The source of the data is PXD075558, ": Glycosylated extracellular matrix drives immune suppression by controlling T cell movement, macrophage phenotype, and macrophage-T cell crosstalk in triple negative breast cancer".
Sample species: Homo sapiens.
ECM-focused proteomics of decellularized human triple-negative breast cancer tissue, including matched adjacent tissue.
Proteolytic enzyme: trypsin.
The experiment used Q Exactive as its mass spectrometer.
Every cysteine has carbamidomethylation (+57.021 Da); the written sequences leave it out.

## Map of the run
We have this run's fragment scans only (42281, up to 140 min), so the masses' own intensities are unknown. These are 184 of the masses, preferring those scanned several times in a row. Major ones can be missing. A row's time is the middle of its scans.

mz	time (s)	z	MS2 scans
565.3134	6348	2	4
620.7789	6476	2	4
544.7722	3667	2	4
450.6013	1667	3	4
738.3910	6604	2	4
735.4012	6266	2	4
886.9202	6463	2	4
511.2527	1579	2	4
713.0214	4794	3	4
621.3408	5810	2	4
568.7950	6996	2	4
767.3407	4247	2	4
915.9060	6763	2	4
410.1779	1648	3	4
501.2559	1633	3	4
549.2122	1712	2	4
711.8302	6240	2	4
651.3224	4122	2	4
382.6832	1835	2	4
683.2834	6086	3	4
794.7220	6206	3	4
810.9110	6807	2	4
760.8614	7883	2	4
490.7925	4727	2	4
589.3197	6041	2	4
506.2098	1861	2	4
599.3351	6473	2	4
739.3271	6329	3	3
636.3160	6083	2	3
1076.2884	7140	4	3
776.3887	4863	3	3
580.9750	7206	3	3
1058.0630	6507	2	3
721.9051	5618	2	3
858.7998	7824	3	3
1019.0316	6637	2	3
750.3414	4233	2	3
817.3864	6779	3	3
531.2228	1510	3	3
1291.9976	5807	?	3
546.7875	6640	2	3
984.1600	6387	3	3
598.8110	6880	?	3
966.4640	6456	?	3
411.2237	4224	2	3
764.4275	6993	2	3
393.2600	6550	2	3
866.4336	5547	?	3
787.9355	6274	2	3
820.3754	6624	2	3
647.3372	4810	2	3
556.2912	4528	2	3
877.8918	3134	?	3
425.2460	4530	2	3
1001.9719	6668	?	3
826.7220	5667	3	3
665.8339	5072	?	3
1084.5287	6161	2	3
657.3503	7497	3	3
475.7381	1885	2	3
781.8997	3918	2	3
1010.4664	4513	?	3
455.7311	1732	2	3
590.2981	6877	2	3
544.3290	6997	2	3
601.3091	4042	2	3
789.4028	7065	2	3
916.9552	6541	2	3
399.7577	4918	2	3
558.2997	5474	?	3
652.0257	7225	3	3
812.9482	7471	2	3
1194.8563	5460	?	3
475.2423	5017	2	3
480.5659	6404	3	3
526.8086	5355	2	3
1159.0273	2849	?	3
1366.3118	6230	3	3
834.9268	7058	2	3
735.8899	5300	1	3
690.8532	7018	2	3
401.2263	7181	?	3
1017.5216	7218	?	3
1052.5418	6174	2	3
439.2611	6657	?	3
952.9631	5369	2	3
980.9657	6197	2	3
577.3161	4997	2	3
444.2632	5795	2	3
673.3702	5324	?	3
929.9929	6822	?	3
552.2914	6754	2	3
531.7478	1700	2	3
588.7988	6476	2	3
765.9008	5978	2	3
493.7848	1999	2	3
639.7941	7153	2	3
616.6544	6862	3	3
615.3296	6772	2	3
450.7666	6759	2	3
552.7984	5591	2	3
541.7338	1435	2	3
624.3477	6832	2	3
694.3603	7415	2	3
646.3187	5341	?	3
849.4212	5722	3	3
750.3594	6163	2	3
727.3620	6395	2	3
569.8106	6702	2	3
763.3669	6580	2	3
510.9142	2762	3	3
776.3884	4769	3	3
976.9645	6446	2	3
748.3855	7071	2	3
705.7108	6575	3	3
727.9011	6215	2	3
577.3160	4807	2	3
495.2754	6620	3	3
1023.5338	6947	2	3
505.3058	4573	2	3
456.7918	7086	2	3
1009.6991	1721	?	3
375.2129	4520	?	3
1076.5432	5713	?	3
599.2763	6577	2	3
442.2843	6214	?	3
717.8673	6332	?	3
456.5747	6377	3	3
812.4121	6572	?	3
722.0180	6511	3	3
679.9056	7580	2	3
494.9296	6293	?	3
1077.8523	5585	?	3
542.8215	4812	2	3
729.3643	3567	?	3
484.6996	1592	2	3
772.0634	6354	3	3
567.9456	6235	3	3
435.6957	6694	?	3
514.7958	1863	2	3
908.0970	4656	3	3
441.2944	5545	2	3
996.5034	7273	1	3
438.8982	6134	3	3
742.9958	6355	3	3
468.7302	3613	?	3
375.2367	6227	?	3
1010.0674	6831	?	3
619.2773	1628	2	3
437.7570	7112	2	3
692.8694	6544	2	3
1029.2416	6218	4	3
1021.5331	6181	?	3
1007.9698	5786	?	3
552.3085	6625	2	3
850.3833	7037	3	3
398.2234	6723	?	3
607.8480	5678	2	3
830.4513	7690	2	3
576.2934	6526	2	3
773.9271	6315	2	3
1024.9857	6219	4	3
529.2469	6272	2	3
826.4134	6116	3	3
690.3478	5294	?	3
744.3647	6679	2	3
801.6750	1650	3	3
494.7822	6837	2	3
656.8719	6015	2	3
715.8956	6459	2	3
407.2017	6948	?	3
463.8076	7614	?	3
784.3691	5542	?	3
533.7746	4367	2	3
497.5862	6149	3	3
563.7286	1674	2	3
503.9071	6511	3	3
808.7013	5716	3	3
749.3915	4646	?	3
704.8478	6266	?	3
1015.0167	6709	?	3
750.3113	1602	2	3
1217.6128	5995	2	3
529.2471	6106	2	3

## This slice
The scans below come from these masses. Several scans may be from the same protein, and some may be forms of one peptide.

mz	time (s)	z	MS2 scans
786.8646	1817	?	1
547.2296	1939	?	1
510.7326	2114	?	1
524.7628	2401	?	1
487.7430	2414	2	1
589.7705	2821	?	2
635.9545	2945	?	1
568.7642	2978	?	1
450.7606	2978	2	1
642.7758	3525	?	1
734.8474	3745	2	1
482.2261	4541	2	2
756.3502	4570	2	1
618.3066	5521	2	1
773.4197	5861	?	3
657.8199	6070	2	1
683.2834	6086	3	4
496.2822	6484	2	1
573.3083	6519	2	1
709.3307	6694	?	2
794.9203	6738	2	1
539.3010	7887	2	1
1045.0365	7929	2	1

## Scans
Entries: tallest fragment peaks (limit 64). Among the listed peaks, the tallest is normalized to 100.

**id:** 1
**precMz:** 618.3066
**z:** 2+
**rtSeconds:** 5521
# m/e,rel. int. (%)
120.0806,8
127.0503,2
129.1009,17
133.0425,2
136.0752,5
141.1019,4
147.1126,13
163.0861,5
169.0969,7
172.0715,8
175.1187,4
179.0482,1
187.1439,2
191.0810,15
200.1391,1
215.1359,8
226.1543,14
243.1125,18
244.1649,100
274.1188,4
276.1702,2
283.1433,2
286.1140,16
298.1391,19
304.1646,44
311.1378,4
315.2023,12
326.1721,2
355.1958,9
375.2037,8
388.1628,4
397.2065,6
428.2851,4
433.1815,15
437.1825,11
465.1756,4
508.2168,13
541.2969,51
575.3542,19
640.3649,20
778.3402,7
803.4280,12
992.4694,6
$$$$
Putative IDs:
1. [+43.0058]-AGNFYVPAEPK (confidence 90%)
Assigned peaks:
- 147.1126: y1
- 244.1649: y2
- 541.2969: y5
- 640.3649: y6
- 803.4280: y7
- 172.0715: b2
- 286.1140: b3
- 433.1815: b4
- 129.1009: y1-H2O
- 226.1543: y2-H2O
- 355.1958: y3-H2O
- 141.1019: internal PA-CO
- 169.0969: internal PA
- 283.1433: internal FY-CO
- 298.1391: internal PAE
- 311.1378: internal FY
- 397.2065: internal VPAE
- 120.0806: immonium F
- 136.0752: immonium Y

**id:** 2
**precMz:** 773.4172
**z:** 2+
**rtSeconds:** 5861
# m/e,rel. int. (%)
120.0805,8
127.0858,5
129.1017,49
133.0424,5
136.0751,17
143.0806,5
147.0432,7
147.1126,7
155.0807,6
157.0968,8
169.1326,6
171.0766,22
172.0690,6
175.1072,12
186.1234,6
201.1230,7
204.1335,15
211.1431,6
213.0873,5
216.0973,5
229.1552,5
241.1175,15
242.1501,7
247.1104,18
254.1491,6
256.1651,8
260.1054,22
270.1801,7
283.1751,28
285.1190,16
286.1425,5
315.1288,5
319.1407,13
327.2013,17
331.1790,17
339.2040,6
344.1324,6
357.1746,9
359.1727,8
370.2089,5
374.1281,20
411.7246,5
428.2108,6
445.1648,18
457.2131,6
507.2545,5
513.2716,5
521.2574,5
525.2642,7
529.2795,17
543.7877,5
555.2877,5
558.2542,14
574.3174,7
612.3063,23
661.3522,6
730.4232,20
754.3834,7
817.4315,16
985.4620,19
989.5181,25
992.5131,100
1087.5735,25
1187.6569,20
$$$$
Putative IDs:
1. AMGVVVATGVNTEIGK (confidence 90%)
Assigned peaks:
- 147.1126: y1
- 204.1335: y2
- 661.3522: y6
- 817.4315: y8
- 989.5181: y10
- 1187.6569: y12
- 260.1054: b3
- 359.1727: b4
- 129.1017: y1-H2O
- 186.1234: y2-H2O
- 331.1790: a4

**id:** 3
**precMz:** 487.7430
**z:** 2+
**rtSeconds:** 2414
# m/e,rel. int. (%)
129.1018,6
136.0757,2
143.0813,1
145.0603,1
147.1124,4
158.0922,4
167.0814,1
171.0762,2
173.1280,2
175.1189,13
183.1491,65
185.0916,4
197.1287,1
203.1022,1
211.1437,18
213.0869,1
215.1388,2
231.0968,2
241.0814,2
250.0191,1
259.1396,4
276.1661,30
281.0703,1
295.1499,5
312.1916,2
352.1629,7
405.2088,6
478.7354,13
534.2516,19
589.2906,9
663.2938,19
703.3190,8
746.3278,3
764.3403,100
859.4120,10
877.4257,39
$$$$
Putative IDs:
1. PLTEEETR (confidence 99%)
Assigned peaks:
- 175.1189: y1
- 276.1661: y2
- 405.2088: y3
- 534.2516: y4
- 663.2938: y5
- 764.3403: y6
- 877.4257: y7
- 211.1437: b2
- 312.1916: b3
- 158.0922: y1-NH3
- 259.1396: y2-NH3
- 746.3278: y6-H2O
- 859.4120: y7-H2O
- 183.1491: a2
- 478.7354: parent-H2O++
- 197.1287: internal LT-H2O
- 203.1022: internal TE-CO
- 213.0869: internal TE-H2O
- 215.1388: internal LT
- 231.0968: internal TE

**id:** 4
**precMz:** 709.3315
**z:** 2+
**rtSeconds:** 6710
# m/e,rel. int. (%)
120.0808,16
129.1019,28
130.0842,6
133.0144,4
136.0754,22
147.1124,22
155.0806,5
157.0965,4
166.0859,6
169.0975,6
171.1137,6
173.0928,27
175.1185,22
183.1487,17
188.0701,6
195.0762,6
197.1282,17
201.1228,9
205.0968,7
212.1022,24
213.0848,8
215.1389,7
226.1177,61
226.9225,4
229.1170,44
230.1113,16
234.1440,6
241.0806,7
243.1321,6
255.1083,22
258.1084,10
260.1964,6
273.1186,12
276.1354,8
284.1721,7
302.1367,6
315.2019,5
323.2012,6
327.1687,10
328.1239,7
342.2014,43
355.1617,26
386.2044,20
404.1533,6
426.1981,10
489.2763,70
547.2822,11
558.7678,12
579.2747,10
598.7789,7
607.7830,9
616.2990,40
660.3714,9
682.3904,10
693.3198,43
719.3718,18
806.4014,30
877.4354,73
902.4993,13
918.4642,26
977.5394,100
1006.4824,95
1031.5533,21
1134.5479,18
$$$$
Putative IDs:
1. ADPQEAINCLMR (confidence 99%)
Assigned peaks:
- 175.1185: y1
- 579.2747: y4
- 693.3198: y5
- 806.4014: y6
- 877.4354: y7
- 1006.4824: y8
- 1134.5479: y9
- 616.2990: y10++
- 558.7678: y9-H2O++
- 607.7830: y10-NH3++
- 355.1617: internal PQE
- 426.1981: internal PQEA

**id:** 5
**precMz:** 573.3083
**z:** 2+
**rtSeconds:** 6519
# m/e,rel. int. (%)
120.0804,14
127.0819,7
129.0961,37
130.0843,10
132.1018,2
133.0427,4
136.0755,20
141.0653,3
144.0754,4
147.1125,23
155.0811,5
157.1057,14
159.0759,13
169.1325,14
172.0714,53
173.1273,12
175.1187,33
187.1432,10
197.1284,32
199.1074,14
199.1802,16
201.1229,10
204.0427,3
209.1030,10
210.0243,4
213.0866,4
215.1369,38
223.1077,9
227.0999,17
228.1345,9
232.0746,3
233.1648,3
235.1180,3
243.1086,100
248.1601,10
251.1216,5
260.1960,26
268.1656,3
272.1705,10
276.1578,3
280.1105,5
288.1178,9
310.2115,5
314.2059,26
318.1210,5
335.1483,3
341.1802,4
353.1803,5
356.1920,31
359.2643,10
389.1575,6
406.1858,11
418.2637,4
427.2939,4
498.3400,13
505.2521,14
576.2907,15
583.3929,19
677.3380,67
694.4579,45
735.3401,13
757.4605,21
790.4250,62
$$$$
Putative IDs:
1. [+43.0058]-GAALITAVACR (confidence 85%)
Assigned peaks:
- 175.1187: y1
- 335.1483: y2
- 406.1858: y3
- 505.2521: y4
- 576.2907: y5
- 677.3380: y6
- 790.4250: y7
- 172.0714: b2
- 243.1086: b3
- 356.1920: b4
- 318.1210: y2-NH3
- 389.1575: y3-NH3
- 144.0754: a2
- 133.0427: immonium C(cam)

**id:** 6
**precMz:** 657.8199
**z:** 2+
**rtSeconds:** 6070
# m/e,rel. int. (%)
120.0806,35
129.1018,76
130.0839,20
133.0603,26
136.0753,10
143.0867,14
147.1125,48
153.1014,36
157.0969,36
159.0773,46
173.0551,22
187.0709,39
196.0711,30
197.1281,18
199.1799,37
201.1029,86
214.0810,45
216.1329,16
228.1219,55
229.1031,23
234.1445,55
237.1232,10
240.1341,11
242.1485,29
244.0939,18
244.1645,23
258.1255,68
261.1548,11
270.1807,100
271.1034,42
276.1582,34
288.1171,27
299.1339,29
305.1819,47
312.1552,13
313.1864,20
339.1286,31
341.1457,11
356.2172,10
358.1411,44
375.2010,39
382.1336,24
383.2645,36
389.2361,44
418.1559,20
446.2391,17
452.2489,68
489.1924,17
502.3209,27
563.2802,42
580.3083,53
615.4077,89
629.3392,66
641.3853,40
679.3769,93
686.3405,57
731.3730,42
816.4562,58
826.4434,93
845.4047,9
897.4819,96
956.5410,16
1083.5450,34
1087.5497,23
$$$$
Putative IDs:
1. [+43.0058]-STGEAFVQFASK (confidence 90%)
Assigned peaks:
- 147.1125: y1
- 234.1445: y2
- 305.1819: y3
- 452.2489: y4
- 580.3083: y5
- 679.3769: y6
- 826.4434: y7
- 897.4819: y8
- 1083.5450: y10
- 418.1559: b4
- 489.1924: b5
- 129.1018: y1-H2O
- 130.0839: y1-NH3
- 216.1329: y2-H2O
- 563.2802: y5-NH3
- 214.0810: b2-H2O
- 271.1034: b3-H2O
- 288.1171: internal TGE
- 375.2010: internal FVQ
- 446.2391: internal AFVQ
- 120.0806: immonium F

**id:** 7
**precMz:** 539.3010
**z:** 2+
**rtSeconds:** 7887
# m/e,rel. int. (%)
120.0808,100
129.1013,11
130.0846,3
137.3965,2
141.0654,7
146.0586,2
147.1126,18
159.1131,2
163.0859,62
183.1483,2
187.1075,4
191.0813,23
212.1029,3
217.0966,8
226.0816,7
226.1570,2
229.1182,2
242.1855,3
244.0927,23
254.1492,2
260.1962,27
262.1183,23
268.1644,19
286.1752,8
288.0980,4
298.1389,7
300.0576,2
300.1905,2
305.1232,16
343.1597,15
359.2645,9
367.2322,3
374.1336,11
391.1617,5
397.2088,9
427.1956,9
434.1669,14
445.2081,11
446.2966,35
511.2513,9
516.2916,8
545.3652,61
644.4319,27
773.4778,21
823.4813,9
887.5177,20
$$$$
Putative IDs:
1. [+43.0058]-FNEVVSVLK (confidence 85%)
Assigned peaks:
- 147.1126: y1
- 260.1962: y2
- 359.2645: y3
- 446.2966: y4
- 545.3652: y5
- 644.4319: y6
- 773.4778: y7
- 887.5177: y8
- 191.0813: b1
- 305.1232: b2
- 434.1669: b3
- 129.1013: y1-H2O
- 130.0846: y1-NH3
- 242.1855: y2-H2O
- 288.0980: b2-NH3
- 163.0859: a1
- 159.1131: internal VS-CO
- 187.1075: internal VS
- 226.0816: internal NE-H2O
- 229.1182: internal EV
- 244.0927: internal NE
- 268.1644: internal VVS-H2O
- 286.1752: internal VVS
- 300.1905: internal SVL
- 343.1597: internal NEV
- 120.0808: immonium F

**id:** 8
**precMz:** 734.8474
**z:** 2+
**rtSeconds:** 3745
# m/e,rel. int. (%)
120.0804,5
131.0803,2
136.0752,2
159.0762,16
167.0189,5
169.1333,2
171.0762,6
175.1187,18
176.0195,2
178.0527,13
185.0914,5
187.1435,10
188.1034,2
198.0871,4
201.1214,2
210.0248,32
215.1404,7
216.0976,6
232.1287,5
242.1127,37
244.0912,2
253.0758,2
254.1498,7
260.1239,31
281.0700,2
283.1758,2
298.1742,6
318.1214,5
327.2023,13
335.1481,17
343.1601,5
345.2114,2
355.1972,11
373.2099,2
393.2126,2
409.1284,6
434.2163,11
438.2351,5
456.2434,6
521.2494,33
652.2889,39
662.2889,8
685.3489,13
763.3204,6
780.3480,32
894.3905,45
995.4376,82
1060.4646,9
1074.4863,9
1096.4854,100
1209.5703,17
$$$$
Putative IDs:
1. TGTLTTNQMSVCR (confidence 99%)
Assigned peaks:
- 175.1187: y1
- 335.1481: y2
- 434.2163: y3
- 521.2494: y4
- 652.2889: y5
- 780.3480: y6
- 894.3905: y7
- 995.4376: y8
- 1096.4854: y9
- 1209.5703: y10
- 159.0762: b2
- 260.1239: b3
- 373.2099: b4
- 318.1214: y2-NH3
- 763.3204: y6-NH3
- 242.1127: b3-H2O
- 355.1972: b4-H2O
- 456.2434: b5-H2O
- 131.0803: a2
- 232.1287: a3
- 345.2114: a4
- 187.1435: internal TL-CO
- 188.1034: internal TN-CO
- 198.0871: internal TN-H2O
- 215.1404: internal TL
- 216.0976: internal TN

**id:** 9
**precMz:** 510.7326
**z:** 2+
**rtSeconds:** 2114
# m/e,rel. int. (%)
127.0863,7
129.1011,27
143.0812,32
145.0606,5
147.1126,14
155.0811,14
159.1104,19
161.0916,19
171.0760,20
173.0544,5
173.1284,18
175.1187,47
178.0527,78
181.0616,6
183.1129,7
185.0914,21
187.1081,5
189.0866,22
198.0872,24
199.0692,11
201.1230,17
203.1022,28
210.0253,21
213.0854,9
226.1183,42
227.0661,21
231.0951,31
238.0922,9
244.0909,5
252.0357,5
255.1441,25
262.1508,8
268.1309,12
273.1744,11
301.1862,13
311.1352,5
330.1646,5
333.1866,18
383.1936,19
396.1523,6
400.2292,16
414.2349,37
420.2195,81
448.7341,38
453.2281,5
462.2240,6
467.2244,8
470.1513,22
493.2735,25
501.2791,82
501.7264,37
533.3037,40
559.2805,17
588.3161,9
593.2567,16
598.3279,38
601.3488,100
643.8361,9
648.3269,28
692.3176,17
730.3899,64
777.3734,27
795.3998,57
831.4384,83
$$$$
Putative IDs:
1. QDEDISASR (confidence 99%)
Assigned peaks:
- 175.1187: y1
- 262.1508: y2
- 333.1866: y3
- 420.2195: y4
- 533.3037: y5
- 648.3269: y6
- 777.3734: y7
- 244.0909: b2
- 227.0661: b2-NH3
- 470.1513: b4-H2O
- 501.7264: parent-H2O++

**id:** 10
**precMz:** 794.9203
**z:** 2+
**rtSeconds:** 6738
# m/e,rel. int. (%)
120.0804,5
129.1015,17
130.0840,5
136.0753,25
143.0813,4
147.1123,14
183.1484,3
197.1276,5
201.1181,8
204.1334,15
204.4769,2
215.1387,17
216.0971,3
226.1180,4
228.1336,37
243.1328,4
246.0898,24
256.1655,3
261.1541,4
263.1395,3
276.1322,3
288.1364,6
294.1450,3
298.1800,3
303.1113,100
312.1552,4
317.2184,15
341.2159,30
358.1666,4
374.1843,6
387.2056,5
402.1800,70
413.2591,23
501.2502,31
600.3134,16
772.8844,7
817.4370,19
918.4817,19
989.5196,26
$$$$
Compared with scan 2, this peptide measures about 43.01 Da heavier. The peaks in common include that scan's y1, y2, y8 and y10. Moved by the same mass: that scan's b3 to 303.1113, b4 to 402.1800.
Putative IDs:
1. [+43.0058]-AMGVVVATGVNTEIGK (confidence 90%)
Assigned peaks:
- 147.1123: y1
- 204.1334: y2
- 317.2184: y3
- 817.4370: y8
- 918.4817: y9
- 989.5196: y10
- 246.0898: b2
- 303.1113: b3
- 402.1800: b4
- 501.2502: b5
- 600.3134: b6
- 129.1015: y1-H2O
- 130.0840: y1-NH3
- 374.1843: a4
- 215.1387: internal EI-CO
- 216.0971: internal NT
- 243.1328: internal EI
- 256.1655: internal GVV
- 288.1364: internal MGV
- 387.2056: internal MGVV

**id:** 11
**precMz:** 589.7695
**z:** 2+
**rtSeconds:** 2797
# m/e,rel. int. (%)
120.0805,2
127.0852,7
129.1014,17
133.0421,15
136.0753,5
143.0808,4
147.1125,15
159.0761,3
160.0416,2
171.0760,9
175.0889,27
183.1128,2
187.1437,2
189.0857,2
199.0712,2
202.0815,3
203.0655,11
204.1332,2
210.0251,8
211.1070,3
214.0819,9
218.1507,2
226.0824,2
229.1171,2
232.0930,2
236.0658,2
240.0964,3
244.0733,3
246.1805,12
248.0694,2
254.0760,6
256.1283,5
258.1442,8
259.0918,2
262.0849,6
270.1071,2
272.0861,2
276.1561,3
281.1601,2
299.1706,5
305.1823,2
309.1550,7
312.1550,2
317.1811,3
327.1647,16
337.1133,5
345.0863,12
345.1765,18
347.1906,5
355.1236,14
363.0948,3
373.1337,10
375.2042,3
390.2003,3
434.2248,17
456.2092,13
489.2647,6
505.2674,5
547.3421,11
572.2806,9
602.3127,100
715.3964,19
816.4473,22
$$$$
Putative IDs:
1. DSCTLPASAEK (confidence 99%)
Assigned peaks:
- 147.1125: y1
- 276.1561: y2
- 347.1906: y3
- 434.2248: y4
- 505.2674: y5
- 602.3127: y6
- 715.3964: y7
- 816.4473: y8
- 203.0655: b2
- 363.0948: b3
- 129.1014: y1-H2O
- 258.1442: y2-H2O
- 345.0863: b3-H2O
- 159.0761: internal AS
- 244.0733: internal CT-H2O
- 248.0694: internal SC
- 256.1283: internal PAS
- 262.0849: internal CT
- 327.1647: internal PASA
- 456.2092: internal PASAE
- 133.0421: immonium C(cam)

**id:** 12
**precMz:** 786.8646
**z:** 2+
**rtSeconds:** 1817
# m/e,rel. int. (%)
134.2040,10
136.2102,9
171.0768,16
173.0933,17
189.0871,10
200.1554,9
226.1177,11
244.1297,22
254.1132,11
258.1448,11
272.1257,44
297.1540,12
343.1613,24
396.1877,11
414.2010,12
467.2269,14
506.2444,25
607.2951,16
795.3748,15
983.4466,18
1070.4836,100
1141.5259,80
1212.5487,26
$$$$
Putative IDs:
1. TSTAAASSTSTTTEEK (confidence 99%)
Assigned peaks:
- 506.2444: y4
- 607.2951: y5
- 795.3748: y7
- 983.4466: y9
- 1070.4836: y10
- 1141.5259: y11
- 1212.5487: y12
- 189.0871: b2
- 258.1448: y2-H2O
- 171.0768: b2-H2O
- 272.1257: b3-H2O
- 343.1613: b4-H2O
- 414.2010: b5-H2O
- 173.0933: internal TA
- 226.1177: internal TAA-H2O
- 244.1297: internal TAA

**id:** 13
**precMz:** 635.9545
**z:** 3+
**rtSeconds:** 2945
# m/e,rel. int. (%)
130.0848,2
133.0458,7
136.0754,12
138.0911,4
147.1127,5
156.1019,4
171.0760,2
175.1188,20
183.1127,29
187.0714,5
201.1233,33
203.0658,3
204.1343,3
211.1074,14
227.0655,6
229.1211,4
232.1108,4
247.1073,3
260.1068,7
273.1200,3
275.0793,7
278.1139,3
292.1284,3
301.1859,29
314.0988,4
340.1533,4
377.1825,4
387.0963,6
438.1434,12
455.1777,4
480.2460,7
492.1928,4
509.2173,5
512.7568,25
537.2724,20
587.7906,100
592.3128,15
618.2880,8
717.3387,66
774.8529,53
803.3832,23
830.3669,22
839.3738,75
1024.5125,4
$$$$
Putative IDs:
1. EVEDCVTNRPCGSQVR (confidence 99%)
Assigned peaks:
- 175.1188: y1
- 803.3832: y7
- 480.2460: y8++
- 537.2724: y9++
- 587.7906: y10++
- 717.3387: y12++
- 774.8529: y13++
- 839.3738: y14++
- 229.1211: b2
- 830.3669: y14-H2O++
- 211.1074: b2-H2O
- 340.1533: b3-H2O
- 455.1777: b4-H2O
- 201.1233: a2
- 232.1108: internal CV-CO
- 260.1068: internal CV
- 273.1200: internal GSQ

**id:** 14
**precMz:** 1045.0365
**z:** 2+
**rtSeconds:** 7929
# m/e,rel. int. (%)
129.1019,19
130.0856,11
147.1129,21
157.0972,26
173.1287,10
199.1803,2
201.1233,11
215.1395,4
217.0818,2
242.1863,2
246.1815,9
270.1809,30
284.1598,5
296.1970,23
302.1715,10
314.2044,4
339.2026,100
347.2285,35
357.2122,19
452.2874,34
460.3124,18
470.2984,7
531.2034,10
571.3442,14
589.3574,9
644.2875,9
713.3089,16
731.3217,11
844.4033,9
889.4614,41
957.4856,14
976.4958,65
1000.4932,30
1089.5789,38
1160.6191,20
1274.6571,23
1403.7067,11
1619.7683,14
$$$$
Putative IDs:
1. [+43.0058]-LISLTDENALSGNEELTVK (confidence 90%)
Assigned peaks:
- 147.1129: y1
- 246.1815: y2
- 347.2285: y3
- 460.3124: y4
- 589.3574: y5
- 889.4614: y8
- 976.4958: y9
- 1089.5789: y10
- 1160.6191: y11
- 1274.6571: y12
- 1403.7067: y13
- 1619.7683: y15
- 157.0972: b1
- 270.1809: b2
- 357.2122: b3
- 470.2984: b4
- 571.3442: b5
- 1000.4932: b9
- 130.0856: y1-NH3
- 339.2026: b3-H2O
- 452.2874: b4-H2O
- 129.1019: a1
- 242.1863: a2
- 173.1287: internal IS-CO
- 201.1233: internal IS
- 215.1395: internal LT
- 217.0818: internal TD
- 284.1598: internal SLT-H2O
- 296.1970: internal ISL-H2O
- 302.1715: internal SLT
- 314.2044: internal ISL

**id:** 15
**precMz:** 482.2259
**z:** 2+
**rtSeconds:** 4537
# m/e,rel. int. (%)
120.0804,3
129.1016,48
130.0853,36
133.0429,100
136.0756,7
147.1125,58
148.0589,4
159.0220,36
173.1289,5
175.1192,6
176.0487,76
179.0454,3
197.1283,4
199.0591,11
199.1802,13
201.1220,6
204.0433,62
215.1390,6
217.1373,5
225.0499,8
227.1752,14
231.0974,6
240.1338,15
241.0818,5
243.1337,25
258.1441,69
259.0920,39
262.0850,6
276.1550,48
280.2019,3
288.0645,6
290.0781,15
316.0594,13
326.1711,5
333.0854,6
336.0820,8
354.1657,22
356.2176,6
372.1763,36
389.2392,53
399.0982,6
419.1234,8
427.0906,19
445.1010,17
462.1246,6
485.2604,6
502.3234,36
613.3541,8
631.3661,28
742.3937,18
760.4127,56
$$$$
Putative IDs:
1. [+43.0058]-CEELLEK (confidence 90%)
Assigned peaks:
- 147.1125: y1
- 276.1550: y2
- 389.2392: y3
- 502.3234: y4
- 631.3661: y5
- 760.4127: y6
- 204.0433: b1
- 333.0854: b2
- 462.1246: b3
- 129.1016: y1-H2O
- 130.0853: y1-NH3
- 258.1441: y2-H2O
- 613.3541: y5-H2O
- 742.3937: y6-H2O
- 176.0487: a1
- 199.1802: internal LL-CO
- 215.1390: internal EL-CO
- 227.1752: internal LL
- 231.0974: internal EE-CO
- 241.0818: internal EE-H2O
- 243.1337: internal EL
- 259.0920: internal EE
- 354.1657: internal EEL-H2O
- 356.2176: internal ELL
- 372.1763: internal EEL
- 485.2604: internal EELL
- 133.0429: immonium C(cam)

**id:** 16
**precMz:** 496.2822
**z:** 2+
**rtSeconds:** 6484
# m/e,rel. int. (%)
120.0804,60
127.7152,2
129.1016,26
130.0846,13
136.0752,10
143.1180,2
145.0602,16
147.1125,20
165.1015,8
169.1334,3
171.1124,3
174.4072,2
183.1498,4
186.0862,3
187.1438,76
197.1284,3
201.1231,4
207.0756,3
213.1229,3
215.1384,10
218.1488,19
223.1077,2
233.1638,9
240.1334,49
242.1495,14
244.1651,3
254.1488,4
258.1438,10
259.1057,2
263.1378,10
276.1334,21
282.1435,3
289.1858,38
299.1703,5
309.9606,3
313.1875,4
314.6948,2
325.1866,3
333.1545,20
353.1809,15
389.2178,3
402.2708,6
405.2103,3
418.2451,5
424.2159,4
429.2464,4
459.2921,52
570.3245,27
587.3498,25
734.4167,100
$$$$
Putative IDs:
1. [+43.0058]-TIFQGIAAK (confidence 90%)
Assigned peaks:
- 147.1125: y1
- 218.1488: y2
- 289.1858: y3
- 402.2708: y4
- 459.2921: y5
- 587.3498: y6
- 734.4167: y7
- 145.0602: b1
- 258.1438: b2
- 405.2103: b3
- 129.1016: y1-H2O
- 130.0846: y1-NH3
- 201.1231: y2-NH3
- 570.3245: y6-NH3
- 240.1334: b2-H2O
- 143.1180: internal GI-CO
- 171.1124: internal GI
- 186.0862: internal QG
- 242.1495: internal GIA
- 276.1334: internal FQ
- 299.1703: internal QGI
- 313.1875: internal GIAA
- 333.1545: internal FQG
- 389.2178: internal IFQ
- 120.0804: immonium F

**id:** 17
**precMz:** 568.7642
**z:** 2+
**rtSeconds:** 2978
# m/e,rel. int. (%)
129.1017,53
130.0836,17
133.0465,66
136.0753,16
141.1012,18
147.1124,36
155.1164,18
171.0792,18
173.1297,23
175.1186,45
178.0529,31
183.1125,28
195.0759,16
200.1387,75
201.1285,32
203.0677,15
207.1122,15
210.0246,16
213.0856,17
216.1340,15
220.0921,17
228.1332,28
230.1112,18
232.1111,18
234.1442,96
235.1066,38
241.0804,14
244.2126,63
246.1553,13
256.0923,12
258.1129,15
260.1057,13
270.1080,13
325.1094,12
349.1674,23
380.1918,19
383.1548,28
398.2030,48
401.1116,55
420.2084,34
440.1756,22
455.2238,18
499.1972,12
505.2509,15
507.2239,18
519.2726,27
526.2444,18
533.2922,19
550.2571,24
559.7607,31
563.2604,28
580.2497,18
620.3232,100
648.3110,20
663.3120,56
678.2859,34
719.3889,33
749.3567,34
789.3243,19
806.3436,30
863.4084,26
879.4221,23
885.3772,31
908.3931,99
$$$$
Putative IDs:
1. QECVSLADSK (confidence 99%)
Assigned peaks:
- 147.1124: y1
- 234.1442: y2
- 349.1674: y3
- 420.2084: y4
- 533.2922: y5
- 620.3232: y6
- 719.3889: y7
- 879.4221: y8
- 129.1017: y1-H2O
- 216.1340: y2-H2O
- 241.0804: b2-NH3
- 401.1116: b3-NH3
- 499.1972: b4-H2O
- 885.3772: b8-H2O
- 230.1112: a2
- 559.7607: parent-H2O++

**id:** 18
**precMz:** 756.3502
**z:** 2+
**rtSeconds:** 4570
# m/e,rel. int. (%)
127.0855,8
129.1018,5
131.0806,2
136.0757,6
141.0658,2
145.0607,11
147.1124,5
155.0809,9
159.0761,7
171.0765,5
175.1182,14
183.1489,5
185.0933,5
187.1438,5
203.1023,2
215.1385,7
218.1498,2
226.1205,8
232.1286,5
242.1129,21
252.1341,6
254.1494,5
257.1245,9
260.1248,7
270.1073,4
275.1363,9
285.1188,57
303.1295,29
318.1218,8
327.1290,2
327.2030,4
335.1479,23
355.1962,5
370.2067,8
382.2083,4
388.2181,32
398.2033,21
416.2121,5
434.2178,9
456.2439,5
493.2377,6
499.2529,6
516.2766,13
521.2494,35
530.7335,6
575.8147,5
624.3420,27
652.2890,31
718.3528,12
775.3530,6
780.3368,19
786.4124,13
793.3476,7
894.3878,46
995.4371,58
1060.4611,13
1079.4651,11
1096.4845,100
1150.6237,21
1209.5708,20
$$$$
Against scan 8, the neutral mass is about 43.01 Da heavier. Recurring here: scan 8's y3, y4, y5, y6, y7, y8, y9 and y10. Shifted by that mass: scan 8's b3 to 303.1295, b4 to 416.2121.
Putative IDs:
1. [+43.0058]-TGTLTTNQMSVCR (confidence 60%)
Assigned peaks:
- 175.1182: y1
- 335.1479: y2
- 434.2178: y3
- 521.2494: y4
- 652.2890: y5
- 780.3368: y6
- 894.3878: y7
- 995.4371: y8
- 1096.4845: y9
- 1209.5708: y10
- 145.0607: b1
- 303.1295: b3
- 416.2121: b4
- 318.1218: y2-NH3
- 1079.4651: y9-NH3
- 285.1188: b3-H2O
- 398.2033: b4-H2O
- 499.2529: b5-H2O
- 1060.4611: b10-H2O
- 275.1363: a3
- 388.2181: a4
- 131.0806: internal GT-CO
- 141.0658: internal GT-H2O
- 159.0761: internal GT
- 185.0933: internal TT-H2O
- 187.1438: internal TL-CO
- 203.1023: internal TT
- 215.1385: internal TL

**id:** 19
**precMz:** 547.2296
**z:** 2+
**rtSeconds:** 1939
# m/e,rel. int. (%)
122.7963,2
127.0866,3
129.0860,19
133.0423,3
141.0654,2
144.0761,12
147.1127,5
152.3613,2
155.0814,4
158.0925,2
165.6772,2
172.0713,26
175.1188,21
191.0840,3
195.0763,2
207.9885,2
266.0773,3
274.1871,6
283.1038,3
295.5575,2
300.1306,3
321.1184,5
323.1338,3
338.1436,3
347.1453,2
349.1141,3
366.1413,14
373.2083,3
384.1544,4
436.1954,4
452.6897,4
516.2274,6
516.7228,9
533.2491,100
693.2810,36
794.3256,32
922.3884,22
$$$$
Putative IDs:
1. NANTCPTCR (confidence 99%)
Assigned peaks:
- 175.1188: y1
- 436.1954: y3
- 533.2491: y4
- 693.2810: y5
- 347.1453: y5++
- 794.3256: y6
- 300.1306: b3
- 516.2274: y4-NH3
- 338.1436: y5-H2O++
- 283.1038: b3-NH3
- 384.1544: b4-NH3
- 158.0925: a2
- 133.0423: immonium C(cam)

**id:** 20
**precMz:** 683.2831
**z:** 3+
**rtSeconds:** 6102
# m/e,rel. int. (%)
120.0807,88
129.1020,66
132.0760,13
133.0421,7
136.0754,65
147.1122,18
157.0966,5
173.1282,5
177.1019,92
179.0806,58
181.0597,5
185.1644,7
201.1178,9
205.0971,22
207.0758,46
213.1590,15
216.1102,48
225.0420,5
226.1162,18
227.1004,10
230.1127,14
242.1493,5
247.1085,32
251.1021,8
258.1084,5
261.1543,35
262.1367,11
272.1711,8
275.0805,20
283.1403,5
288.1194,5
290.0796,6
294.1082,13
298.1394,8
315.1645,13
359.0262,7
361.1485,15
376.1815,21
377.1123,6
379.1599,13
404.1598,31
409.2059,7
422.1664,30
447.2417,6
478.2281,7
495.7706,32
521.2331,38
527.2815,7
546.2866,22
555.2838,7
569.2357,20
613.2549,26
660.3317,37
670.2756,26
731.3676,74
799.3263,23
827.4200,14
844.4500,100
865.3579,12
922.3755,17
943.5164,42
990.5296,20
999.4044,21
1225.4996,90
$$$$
Putative IDs:
1. GFNCESKPEAEETCFDK (confidence 99%)
Assigned peaks:
- 147.1122: y1
- 262.1367: y2
- 409.2059: y3
- 569.2357: y4
- 670.2756: y5
- 799.3263: y6
- 999.4044: y8
- 1225.4996: y10
- 613.2549: y10++
- 865.3579: y14++
- 922.3755: y15++
- 205.0971: b2
- 129.1020: y1-H2O
- 177.1019: a2
- 298.1394: internal PEA
- 377.1123: internal CES
- 120.0807: immonium F
- 133.0421: immonium C(cam)

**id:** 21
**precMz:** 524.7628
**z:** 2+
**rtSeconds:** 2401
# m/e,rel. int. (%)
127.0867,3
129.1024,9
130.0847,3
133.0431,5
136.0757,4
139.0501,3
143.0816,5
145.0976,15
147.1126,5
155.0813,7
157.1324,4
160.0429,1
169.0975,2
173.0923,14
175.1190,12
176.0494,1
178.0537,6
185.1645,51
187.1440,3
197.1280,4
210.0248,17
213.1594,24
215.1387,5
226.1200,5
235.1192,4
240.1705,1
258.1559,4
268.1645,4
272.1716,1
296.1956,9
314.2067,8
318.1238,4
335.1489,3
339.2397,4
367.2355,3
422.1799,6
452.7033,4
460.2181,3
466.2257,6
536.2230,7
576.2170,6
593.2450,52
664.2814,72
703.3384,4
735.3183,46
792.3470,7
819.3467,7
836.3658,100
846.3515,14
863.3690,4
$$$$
Putative IDs:
1. VLTAAGNSCR (confidence 99%)
Assigned peaks:
- 175.1190: y1
- 335.1489: y2
- 422.1799: y3
- 536.2230: y4
- 593.2450: y5
- 664.2814: y6
- 735.3183: y7
- 836.3658: y8
- 213.1594: b2
- 314.2067: b3
- 318.1238: y2-NH3
- 576.2170: y5-NH3
- 819.3467: y8-NH3
- 466.2257: y9-H2O++
- 296.1956: b3-H2O
- 367.2355: b4-H2O
- 185.1645: a2
- 143.0816: internal AA
- 145.0976: internal TA-CO
- 155.0813: internal TA-H2O
- 173.0923: internal TA
- 187.1440: internal LT-CO
- 197.1280: internal LT-H2O
- 215.1387: internal LT
- 133.0431: immonium C(cam)

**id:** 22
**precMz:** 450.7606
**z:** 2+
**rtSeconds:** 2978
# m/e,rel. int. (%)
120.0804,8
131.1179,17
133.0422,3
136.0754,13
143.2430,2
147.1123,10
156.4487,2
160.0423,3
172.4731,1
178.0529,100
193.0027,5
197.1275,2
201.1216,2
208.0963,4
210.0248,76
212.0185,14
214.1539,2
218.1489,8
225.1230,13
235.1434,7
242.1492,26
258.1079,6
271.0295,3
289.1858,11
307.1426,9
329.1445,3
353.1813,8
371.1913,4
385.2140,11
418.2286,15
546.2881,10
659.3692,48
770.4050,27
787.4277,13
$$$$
Putative IDs:
1. IQIQEAAK (confidence 99%)
Assigned peaks:
- 147.1123: y1
- 218.1489: y2
- 289.1858: y3
- 418.2286: y4
- 546.2881: y5
- 659.3692: y6
- 787.4277: y7
- 242.1492: b2
- 201.1216: y2-NH3
- 770.4050: y7-NH3
- 385.2140: y7-H2O++
- 225.1230: b2-NH3
- 214.1539: a2
- 258.1079: internal QE
- 329.1445: internal QEA
- 353.1813: internal IQE-H2O
- 371.1913: internal IQE

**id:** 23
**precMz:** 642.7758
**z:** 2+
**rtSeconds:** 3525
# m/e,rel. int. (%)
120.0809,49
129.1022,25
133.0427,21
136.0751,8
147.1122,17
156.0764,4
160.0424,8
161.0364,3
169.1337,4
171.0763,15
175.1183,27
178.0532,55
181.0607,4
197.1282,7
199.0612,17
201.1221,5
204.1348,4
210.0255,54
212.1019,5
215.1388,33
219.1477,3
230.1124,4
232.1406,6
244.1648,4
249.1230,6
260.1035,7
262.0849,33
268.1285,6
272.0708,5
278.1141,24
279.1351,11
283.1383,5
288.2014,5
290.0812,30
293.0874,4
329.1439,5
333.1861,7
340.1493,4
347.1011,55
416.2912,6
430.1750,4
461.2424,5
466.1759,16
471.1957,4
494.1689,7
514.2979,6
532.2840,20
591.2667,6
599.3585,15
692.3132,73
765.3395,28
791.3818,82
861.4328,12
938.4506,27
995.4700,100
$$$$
Putative IDs:
1. CEGFVCAQTGR (confidence 99%)
Assigned peaks:
- 175.1183: y1
- 232.1406: y2
- 333.1861: y3
- 461.2424: y4
- 532.2840: y5
- 692.3132: y6
- 791.3818: y7
- 938.4506: y8
- 995.4700: y9
- 290.0812: b2
- 347.1011: b3
- 494.1689: b4
- 272.0708: b2-H2O
- 133.0427: a1
- 262.0849: a2
- 466.1759: a4
- 212.1019: internal QT-H2O
- 230.1124: internal QT
- 260.1035: internal VC
- 120.0809: immonium F

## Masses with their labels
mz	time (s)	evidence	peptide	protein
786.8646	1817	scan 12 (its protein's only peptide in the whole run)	TSTAAASSTSTTTEEK	TMEM131L (rests on one peptide)
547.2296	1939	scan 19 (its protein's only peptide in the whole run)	NANTCPTCR	RNF4 (rests on one peptide)
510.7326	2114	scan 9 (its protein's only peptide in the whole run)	QDEDISASR	GNPTAB (rests on one peptide)
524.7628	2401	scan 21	VLTAAGNSCR	THOC6
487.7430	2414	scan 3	PLTEEETR	NIP7
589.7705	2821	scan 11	DSCTLPASAEK	C7
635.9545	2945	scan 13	EVEDCVTNRPCGSQVR	C8B
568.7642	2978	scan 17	QECVSLADSK	DTX3L
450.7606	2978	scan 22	IQIQEAAK	SPOCK2
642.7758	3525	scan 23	CEGFVCAQTGR	C8B
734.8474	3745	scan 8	TGTLTTNQMSVCR	ATP2A2 (or a close relative)
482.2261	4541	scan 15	[+43.0058]-CEELLEK	MACROH2A1 (or a close relative)
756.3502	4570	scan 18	[+43.0058]-TGTLTTNQMSVCR (uncertain)	ATP2A2 (or a close relative), if the peptide is right
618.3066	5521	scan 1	[+43.0058]-AGNFYVPAEPK	RPL7
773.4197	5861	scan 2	AMGVVVATGVNTEIGK	ATP2A2
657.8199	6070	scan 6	[+43.0058]-STGEAFVQFASK	HNRNPH3
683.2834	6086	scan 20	GFNCESKPEAEETCFDK	FN1
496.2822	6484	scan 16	[+43.0058]-TIFQGIAAK	PGD
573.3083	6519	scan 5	[+43.0058]-GAALITAVACR	HK2
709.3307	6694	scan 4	ADPQEAINCLMR	NAPA
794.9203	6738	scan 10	[+43.0058]-AMGVVVATGVNTEIGK	ATP2A2
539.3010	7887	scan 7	[+43.0058]-FNEVVSVLK	MYO6
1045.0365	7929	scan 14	[+43.0058]-LISLTDENALSGNEELTVK	HSP90B1

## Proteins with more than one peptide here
- Scans 2, 8 and 10: 2 peptides of Sarcoplasmic/endoplasmic reticulum calcium ATPase 2 (ATP2A2, P16615). These scans cover residues 219-234 and 353-365 of its 1042 residues. 1 of the peptides could also come from a close relative. Scan 18 may belong here too.
- Scans 13 and 23: 2 peptides of Complement component C8 beta chain (C8B, P07358). These scans cover residues 106-132 of its 591 residues.